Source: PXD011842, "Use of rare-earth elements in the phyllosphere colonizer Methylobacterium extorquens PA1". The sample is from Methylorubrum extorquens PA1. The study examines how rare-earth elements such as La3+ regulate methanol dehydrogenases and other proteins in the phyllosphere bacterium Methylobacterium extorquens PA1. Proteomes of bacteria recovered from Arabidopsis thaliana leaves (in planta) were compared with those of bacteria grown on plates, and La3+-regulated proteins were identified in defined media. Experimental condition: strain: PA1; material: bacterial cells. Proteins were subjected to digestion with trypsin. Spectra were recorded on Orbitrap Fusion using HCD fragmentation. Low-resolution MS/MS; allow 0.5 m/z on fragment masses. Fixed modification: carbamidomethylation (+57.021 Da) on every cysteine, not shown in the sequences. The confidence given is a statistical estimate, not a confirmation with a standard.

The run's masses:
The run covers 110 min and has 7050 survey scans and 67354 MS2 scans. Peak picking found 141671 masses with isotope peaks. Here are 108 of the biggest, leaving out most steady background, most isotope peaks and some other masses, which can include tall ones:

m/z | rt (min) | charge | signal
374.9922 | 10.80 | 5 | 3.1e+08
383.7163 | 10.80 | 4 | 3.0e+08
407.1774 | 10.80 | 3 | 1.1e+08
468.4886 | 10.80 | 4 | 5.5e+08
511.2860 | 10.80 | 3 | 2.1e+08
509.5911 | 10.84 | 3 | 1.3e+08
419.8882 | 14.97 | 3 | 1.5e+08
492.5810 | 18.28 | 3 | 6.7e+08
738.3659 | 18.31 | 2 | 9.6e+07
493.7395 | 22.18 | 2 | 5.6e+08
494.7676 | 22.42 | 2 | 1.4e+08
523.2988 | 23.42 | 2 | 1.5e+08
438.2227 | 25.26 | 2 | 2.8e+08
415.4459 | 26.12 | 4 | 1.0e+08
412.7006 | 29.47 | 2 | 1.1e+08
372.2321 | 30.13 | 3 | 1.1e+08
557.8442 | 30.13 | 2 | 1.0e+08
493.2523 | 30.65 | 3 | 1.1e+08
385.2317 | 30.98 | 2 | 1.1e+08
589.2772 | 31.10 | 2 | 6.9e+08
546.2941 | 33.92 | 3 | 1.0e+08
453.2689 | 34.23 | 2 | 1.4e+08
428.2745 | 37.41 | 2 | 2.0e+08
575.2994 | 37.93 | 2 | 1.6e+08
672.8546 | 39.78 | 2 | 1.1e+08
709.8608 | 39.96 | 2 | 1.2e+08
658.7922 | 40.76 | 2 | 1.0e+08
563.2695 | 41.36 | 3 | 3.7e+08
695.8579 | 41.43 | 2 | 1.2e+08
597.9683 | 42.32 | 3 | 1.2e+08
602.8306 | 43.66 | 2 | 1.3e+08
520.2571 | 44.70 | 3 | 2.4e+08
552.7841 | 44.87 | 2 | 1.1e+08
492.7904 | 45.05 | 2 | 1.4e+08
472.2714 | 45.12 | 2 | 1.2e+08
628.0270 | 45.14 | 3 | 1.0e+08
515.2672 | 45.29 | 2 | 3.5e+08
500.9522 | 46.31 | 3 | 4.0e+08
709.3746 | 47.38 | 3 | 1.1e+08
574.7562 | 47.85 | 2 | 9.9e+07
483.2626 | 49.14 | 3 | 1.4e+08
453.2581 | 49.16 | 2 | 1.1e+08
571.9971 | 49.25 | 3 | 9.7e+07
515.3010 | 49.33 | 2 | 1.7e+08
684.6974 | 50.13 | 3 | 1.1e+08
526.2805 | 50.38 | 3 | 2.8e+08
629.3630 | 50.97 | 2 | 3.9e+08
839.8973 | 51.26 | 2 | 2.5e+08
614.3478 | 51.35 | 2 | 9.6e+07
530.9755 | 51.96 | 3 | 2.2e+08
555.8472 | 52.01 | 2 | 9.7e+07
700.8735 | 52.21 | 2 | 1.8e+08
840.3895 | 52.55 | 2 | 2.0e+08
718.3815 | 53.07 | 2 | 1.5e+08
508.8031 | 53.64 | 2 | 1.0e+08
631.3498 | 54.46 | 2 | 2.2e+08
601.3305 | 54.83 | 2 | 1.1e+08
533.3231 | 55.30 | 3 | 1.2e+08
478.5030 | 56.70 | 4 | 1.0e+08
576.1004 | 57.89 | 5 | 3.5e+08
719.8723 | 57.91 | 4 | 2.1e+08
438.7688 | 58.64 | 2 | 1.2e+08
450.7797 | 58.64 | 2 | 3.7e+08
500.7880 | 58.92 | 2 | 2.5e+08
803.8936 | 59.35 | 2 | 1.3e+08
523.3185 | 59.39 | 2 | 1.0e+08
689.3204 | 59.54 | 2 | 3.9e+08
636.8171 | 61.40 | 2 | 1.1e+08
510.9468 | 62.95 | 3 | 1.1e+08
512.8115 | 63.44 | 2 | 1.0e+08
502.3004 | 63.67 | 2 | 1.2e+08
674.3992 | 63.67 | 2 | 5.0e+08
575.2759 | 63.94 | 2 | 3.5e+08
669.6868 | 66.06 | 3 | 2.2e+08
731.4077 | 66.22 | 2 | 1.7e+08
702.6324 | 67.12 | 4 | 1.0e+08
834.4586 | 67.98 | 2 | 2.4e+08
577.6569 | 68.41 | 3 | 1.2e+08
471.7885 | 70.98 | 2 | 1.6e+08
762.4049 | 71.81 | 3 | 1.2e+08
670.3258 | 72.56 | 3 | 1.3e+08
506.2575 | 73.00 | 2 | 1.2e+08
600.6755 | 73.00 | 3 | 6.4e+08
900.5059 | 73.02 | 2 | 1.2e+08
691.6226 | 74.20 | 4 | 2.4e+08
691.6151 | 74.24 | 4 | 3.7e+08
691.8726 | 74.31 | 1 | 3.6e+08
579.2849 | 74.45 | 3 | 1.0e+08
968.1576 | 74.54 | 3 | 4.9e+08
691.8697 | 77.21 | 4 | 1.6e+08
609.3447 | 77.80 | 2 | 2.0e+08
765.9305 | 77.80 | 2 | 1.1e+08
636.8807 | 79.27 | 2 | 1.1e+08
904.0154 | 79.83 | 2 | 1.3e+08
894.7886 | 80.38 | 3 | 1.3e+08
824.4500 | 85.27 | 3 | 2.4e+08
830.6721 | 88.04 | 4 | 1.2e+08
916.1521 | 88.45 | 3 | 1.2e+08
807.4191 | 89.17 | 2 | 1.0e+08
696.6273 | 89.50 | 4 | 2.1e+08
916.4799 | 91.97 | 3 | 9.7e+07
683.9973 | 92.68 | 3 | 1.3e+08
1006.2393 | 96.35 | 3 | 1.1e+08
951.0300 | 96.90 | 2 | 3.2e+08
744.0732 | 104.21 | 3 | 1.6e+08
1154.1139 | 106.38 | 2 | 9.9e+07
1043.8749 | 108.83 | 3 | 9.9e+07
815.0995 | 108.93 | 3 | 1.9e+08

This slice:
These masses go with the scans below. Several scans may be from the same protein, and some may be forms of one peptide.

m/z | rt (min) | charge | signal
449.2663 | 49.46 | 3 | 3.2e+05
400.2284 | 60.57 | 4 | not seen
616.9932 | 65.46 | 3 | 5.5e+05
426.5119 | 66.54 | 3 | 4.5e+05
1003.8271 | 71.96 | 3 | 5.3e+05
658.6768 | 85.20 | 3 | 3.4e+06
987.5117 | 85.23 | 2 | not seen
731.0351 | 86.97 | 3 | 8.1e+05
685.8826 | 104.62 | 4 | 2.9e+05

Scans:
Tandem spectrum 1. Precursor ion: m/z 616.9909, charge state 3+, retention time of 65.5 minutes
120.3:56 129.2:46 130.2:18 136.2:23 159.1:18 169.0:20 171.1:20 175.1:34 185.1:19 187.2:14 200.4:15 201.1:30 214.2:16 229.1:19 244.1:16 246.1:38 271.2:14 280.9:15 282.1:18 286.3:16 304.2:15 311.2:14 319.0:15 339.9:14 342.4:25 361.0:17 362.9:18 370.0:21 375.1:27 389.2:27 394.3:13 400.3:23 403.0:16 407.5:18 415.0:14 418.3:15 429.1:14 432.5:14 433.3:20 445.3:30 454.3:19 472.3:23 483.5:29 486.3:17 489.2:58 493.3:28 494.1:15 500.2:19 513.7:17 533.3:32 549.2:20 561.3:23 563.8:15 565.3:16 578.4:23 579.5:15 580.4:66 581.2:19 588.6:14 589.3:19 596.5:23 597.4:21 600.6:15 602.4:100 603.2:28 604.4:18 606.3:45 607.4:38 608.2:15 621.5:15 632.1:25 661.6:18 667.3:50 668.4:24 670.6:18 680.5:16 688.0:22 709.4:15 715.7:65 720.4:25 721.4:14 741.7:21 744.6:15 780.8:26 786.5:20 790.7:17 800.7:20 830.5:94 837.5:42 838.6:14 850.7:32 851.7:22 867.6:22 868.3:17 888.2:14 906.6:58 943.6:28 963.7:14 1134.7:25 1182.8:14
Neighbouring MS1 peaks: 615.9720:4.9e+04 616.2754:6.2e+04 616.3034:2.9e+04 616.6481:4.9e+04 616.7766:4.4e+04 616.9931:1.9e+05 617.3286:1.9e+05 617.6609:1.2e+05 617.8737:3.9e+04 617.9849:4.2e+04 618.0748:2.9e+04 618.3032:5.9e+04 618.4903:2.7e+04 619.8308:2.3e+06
Suggested sequence: HLANGLNGELDLLNEAR (prob. 0.99)
Assigned peaks: 602.4 = y5, 830.5 = y7, 715.7 = y6, 489.2 = y4, 906.6 = b9, 606.3 = b6, 246.1 = y2, 175.1 = y1, 493.3 = b5, 943.6 = y8, 375.1 = y3, 389.2 = b8²⁺, 1134.7 = b11, 720.4 = b7, 472.3 = y8²⁺ or y4-NH3, 589.3 = b6-NH3, 361.0 = b7²⁺, 565.3 = y10²⁺, 418.3 = b4-H2O, 721.4 = b7 13C

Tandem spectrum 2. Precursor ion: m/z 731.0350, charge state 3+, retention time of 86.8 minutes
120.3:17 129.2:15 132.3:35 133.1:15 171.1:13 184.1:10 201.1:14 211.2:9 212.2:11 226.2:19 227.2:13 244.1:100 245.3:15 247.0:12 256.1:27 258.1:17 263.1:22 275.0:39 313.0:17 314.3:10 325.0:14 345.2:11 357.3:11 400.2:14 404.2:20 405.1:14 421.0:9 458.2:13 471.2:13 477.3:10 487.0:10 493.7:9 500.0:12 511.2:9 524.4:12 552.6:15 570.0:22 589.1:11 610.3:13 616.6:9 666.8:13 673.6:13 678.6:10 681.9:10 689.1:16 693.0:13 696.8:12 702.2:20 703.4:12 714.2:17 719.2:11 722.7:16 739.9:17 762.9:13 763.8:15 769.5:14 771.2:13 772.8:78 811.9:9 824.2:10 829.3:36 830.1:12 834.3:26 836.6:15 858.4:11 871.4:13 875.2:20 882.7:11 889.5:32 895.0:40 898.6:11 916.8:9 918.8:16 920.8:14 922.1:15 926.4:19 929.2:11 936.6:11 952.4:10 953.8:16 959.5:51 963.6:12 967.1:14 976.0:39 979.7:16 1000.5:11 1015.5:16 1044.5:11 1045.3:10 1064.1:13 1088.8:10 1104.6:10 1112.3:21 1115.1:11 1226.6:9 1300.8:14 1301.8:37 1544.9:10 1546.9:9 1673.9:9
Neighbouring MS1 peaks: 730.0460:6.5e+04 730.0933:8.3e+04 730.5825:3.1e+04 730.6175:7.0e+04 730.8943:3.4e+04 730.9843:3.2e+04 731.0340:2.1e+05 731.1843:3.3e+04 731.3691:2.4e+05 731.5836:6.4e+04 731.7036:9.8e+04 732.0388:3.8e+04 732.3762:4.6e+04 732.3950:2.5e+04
Suggested sequence: NCEMIAEIFAGRDDIVIPK (prob. 0.90)
Assigned peaks: 244.1 = y2, 772.8 = y14²⁺, 959.5 = y17²⁺, 275.0 = b2, 829.3 = y15²⁺, 702.2 = b6-NH3, 404.2 = b3, 226.2 = y2-H2O, 258.1 = b2-NH3, 696.8 = b12²⁺, 703.4 = b6-NH3 13C, 247.0 = a2, 719.2 = b6, 357.3 = y3, 811.9 = b14²⁺

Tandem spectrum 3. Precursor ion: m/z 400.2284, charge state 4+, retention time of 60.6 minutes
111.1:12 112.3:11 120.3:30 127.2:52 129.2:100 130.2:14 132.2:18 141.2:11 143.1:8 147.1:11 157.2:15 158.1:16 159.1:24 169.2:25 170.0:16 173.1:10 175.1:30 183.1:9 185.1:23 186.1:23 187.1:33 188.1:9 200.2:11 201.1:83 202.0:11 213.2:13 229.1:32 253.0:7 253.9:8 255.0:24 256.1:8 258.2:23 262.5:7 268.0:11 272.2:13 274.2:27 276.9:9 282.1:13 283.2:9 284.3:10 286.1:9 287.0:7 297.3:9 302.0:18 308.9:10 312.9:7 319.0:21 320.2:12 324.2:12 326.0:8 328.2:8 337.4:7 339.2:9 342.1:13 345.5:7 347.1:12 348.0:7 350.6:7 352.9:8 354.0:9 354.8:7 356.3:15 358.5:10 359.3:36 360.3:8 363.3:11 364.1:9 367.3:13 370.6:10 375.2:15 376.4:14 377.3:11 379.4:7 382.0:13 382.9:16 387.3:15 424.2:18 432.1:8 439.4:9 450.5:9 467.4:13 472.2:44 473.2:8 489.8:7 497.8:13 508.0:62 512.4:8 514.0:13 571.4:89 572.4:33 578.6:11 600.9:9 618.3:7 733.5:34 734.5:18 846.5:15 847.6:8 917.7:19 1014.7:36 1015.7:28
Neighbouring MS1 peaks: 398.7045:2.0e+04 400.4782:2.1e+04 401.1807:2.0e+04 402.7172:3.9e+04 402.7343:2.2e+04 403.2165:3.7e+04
Suggested sequence: unassigned

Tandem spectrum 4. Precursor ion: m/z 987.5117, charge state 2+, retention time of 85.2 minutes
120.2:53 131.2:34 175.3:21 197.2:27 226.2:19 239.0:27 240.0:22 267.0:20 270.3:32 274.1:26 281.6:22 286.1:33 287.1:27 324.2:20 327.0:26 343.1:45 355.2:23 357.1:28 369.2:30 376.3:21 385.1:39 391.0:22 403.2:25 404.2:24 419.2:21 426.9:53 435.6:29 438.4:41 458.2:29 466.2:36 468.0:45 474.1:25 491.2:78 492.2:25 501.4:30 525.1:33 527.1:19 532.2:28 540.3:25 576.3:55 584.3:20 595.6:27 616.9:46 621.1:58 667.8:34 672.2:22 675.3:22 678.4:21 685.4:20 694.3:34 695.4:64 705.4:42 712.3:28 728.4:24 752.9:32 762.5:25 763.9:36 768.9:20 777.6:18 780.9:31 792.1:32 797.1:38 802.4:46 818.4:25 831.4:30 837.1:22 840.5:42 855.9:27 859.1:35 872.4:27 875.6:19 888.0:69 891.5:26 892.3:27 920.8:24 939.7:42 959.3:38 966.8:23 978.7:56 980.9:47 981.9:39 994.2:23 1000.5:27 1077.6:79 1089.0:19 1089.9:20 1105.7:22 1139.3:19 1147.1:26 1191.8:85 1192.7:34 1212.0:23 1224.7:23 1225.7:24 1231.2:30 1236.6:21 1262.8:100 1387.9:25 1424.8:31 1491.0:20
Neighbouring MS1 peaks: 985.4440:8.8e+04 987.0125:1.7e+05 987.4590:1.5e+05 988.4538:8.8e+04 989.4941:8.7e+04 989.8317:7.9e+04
Suggested sequence: GPDTIEVAGCVLSVLCKR (prob. 0.99)
Assigned peaks: 1262.8 = y11, 1191.8 = y10, 978.7 = precursor-H2O²⁺, 576.3 = y4, 802.4 = y14²⁺, 840.5 = b9, 959.3 = y17²⁺, 466.2 = b5-H2O, 1192.7 = y10 13C, 270.3 = b3, 712.3 = b7, 1000.5 = b10, 762.5 = y6, 675.3 = y5, 175.3 = y1, 1491.0 = y13, 875.6 = y7

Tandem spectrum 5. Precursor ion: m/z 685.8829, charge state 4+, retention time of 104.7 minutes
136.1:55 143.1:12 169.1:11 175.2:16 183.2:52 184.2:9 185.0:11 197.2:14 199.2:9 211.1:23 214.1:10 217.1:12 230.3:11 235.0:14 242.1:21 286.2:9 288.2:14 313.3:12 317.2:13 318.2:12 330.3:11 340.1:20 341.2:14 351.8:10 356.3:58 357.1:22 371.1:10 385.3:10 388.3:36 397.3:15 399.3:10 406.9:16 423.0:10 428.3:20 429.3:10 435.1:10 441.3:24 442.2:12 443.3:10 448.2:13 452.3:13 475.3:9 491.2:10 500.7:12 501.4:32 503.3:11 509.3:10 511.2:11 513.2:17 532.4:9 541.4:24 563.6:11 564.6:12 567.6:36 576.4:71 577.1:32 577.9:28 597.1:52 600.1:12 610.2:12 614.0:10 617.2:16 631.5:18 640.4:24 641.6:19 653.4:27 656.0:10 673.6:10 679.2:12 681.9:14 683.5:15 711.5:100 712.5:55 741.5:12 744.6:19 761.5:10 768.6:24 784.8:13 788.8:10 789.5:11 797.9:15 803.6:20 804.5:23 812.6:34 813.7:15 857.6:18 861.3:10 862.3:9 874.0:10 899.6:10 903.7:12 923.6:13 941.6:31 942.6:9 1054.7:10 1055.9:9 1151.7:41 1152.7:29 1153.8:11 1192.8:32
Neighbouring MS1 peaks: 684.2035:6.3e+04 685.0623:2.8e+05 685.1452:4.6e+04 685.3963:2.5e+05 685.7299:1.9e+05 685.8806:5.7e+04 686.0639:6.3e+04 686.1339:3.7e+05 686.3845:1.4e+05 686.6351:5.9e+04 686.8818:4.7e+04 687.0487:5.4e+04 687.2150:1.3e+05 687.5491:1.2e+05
Suggested sequence: KAESLGTGLYGAASELPTLIHLMLVR (prob. 0.99)
Assigned peaks: 136.1 = immonium Y, 597.1 = y10²⁺, 183.2 = b2-NH3, 1192.8 = y10, 768.6 = y6, 631.5 = y5, 857.6 = b9, 175.2 = y1, 610.2 = b13²⁺, 511.2 = b5-H2O or b10²⁺, 861.3 = y16²⁺, 761.5 = y13²⁺, 874.0 = b18²⁺

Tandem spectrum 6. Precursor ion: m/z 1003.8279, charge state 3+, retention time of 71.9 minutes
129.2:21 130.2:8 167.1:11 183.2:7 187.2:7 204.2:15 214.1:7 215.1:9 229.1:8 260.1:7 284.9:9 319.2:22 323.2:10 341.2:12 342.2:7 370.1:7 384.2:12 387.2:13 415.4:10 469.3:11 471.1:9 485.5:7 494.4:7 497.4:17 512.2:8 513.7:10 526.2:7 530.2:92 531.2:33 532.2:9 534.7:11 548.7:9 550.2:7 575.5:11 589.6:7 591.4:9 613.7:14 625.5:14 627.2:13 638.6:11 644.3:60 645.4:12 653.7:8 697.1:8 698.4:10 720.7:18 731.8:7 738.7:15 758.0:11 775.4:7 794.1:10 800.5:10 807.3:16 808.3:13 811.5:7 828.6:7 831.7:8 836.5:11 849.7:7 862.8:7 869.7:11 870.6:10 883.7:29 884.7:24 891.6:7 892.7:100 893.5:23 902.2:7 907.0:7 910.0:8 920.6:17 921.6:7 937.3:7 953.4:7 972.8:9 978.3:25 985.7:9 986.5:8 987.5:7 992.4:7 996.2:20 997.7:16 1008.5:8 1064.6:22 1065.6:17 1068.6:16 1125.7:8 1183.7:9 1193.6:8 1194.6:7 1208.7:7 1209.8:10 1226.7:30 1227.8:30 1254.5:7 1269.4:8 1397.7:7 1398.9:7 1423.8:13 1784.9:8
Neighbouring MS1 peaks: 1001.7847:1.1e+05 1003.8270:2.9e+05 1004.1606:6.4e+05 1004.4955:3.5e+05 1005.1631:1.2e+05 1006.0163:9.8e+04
Suggested sequence: KLVGVQIMQAGTPSSN(+0.98)GFEGSLYNPNDGK (prob. 0.90)
Assigned peaks: 892.7 = y17²⁺, 530.2 = y5, 644.3 = y6, 531.2 = y5 13C, 1226.7 = b12, 1064.6 = y10, 319.2 = y3, 129.2 = y1-H2O, 920.6 = y8, 497.4 = b5, 1065.6 = y10 13C, 1068.6 = b10, 997.7 = b9, 807.3 = y7, 204.2 = y2, 738.7 = b7, 625.5 = b6, 645.4 = y6 13C, 341.2 = b3, 869.7 = b8, 1209.8 = b12-NH3, 800.5 = y15²⁺, 1183.7 = b23²⁺, 512.2 = y5-H2O, 697.1 = b14-H2O²⁺, 1193.6 = y11, 1125.7 = b11, 1397.7 = y13, 921.6 = y8 13C, 1208.7 = b12-H2O, 1398.9 = y13 13C, 1194.6 = y11 13C, 187.2 = y2-NH3

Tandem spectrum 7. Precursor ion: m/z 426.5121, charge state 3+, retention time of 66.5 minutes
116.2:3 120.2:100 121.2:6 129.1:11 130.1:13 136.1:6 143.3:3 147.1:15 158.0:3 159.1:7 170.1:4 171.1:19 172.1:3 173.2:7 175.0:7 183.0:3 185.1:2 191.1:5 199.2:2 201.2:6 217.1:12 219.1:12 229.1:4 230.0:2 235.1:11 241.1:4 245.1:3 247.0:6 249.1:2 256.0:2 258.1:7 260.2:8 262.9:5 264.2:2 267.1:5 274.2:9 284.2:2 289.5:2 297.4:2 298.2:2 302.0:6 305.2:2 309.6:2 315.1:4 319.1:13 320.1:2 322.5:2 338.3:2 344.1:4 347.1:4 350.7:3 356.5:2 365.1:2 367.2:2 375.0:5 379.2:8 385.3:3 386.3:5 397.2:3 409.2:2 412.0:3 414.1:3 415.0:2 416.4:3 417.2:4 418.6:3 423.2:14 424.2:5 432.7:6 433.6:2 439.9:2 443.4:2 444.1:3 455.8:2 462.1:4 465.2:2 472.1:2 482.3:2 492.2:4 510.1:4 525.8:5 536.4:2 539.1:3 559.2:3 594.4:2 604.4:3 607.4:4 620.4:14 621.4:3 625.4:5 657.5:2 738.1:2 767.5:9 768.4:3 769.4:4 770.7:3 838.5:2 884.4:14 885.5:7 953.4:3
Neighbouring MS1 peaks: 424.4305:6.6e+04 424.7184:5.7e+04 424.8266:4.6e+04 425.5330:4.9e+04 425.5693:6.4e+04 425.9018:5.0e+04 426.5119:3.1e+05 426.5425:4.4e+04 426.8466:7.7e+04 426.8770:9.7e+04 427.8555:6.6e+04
Suggested sequence: none found

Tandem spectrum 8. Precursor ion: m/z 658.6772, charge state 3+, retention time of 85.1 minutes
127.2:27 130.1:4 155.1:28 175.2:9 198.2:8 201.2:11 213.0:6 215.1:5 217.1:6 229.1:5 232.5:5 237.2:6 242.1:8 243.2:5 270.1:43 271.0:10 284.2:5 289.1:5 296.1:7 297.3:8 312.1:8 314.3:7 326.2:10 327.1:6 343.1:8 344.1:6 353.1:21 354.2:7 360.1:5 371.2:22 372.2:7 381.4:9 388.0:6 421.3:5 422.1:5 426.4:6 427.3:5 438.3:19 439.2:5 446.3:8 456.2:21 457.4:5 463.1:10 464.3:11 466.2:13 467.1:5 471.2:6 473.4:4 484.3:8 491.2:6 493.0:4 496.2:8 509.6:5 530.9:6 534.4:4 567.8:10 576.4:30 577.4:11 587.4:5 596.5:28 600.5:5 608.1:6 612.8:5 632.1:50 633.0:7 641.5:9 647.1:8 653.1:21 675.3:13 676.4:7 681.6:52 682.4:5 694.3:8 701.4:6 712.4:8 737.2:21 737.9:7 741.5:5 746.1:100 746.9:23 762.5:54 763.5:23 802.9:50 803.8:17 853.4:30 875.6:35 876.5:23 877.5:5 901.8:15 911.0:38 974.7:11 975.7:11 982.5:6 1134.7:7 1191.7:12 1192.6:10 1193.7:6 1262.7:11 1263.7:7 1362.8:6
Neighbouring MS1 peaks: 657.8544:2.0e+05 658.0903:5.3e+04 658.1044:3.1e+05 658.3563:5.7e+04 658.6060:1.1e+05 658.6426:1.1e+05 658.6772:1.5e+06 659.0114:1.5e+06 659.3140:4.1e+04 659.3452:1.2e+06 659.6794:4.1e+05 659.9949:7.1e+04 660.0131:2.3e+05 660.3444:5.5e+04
Same neutral mass as scan 4, in a different charge state and at about the same time. The peaks in common include scan 4's y1, y4, y5, y6, y7, y10, y11 and y14²⁺.
Suggested sequence: GPDTIEVAGCVLSVLCKR (prob. 0.99)
Assigned peaks: 746.1 = y13²⁺, 762.5 = y6, 681.6 = y12²⁺, 802.9 = y14²⁺, 632.1 = y11²⁺, 270.1 = b3, 875.6 = y7, 853.4 = y15²⁺, 576.4 = y4, 155.1 = b2, 596.5 = y10²⁺, 876.5 = y7 13C, 763.5 = y6 13C, 371.2 = b4, 353.1 = b4-H2O, 653.1 = precursor-H2O³⁺, 438.3 = y7²⁺, 675.3 = y5, 466.2 = b5-H2O, 1191.7 = y10, 974.7 = y8, 1262.7 = y11, 577.4 = y4 13C, 567.8 = y9²⁺, 1192.6 = y10 13C, 641.5 = b13-H2O²⁺, 175.2 = y1, 446.3 = y3-NH3, 242.1 = a3, 484.3 = b5, 712.4 = b7, 694.3 = b7-H2O, 1263.7 = y11 13C, 372.2 = b4 13C, 676.4 = y5 13C, 354.2 = b4-H2O 13C, 1134.7 = y9, 467.1 = b5-H2O 13C

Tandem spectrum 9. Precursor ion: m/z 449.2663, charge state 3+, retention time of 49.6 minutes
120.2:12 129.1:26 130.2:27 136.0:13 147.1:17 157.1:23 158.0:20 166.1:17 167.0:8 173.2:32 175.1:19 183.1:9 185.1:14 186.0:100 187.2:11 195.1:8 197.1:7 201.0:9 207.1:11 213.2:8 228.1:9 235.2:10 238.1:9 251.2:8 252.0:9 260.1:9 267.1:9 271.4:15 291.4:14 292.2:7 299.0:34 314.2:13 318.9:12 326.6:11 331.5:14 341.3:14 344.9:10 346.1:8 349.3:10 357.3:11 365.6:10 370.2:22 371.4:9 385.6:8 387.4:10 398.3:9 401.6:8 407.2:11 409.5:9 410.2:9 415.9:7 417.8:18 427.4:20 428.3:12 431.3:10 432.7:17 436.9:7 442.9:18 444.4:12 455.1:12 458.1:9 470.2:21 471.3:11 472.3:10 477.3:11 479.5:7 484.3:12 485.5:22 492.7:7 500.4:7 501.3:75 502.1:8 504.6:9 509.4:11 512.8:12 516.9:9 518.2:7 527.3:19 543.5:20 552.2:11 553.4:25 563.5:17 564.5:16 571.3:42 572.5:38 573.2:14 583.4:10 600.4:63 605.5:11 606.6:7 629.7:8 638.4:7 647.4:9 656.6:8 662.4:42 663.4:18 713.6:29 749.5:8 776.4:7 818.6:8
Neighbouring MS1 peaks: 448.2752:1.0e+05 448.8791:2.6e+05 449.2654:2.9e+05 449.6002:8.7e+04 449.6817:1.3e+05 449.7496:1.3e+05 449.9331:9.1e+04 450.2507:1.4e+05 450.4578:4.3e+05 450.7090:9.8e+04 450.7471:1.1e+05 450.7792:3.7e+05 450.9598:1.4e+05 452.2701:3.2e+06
Suggested sequence: RAIETLGPTFIK (prob. 0.99)
Assigned peaks: 600.4 = b11²⁺, 662.4 = y6, 571.3 = b5, 129.1 = a1 or y1-H2O, 553.4 = b5-H2O, 470.2 = b4 or b9²⁺, 663.4 = y6 13C, 147.1 = y1, 341.3 = b3, 120.2 = immonium F, 605.5 = y5, 407.2 = y3, 260.1 = y2, 228.1 = b2

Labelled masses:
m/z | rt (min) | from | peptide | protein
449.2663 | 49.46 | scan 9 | RAIETLGPTFIK | Putative ubiquinone biosynthesis protein (A0A2N9AVB1)
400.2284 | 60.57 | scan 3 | no label | -
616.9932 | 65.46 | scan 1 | HLANGLNGELDLLNEAR | Putative ubiquinone biosynthesis protein (A0A2N9AVB1)
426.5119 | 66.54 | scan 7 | no label | -
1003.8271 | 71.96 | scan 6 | KLVGVQIMQAGTPSSN(+0.98)GFEGSLYNPNDGK | DUF2147 domain-containing protein (A0AAX3WLX7)
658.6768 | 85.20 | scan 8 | GPDTIEVAGCVLSVLCKR | DUF2147 domain-containing protein (A0AAX3WLX7)
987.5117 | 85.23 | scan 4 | GPDTIEVAGCVLSVLCKR | DUF2147 domain-containing protein (A0AAX3WLX7)
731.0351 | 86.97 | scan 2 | NCEMIAEIFAGRDDIVIPK | Putative ubiquinone biosynthesis protein (A0A2N9AVB1)
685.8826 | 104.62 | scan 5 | KAESLGTGLYGAASELPTLIHLMLVR | Putative ubiquinone biosynthesis protein (A0A2N9AVB1)

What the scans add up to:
- Scans 1, 2, 5 and 9: 4 peptides of Putative ubiquinone biosynthesis protein (TK0001_4667, A0A2N9AVB1, Methylorubrum extorquens). These scans cover residues 75-86, 209-244 and 455-480 of its 556 residues.
- Scans 4, 6 and 8: 2 peptides of DUF2147 domain-containing protein (KEC54_13420, A0AAX3WLX7, Methylorubrum extorquens). These scans cover residues 85-113 and 123-140 of its 147 residues.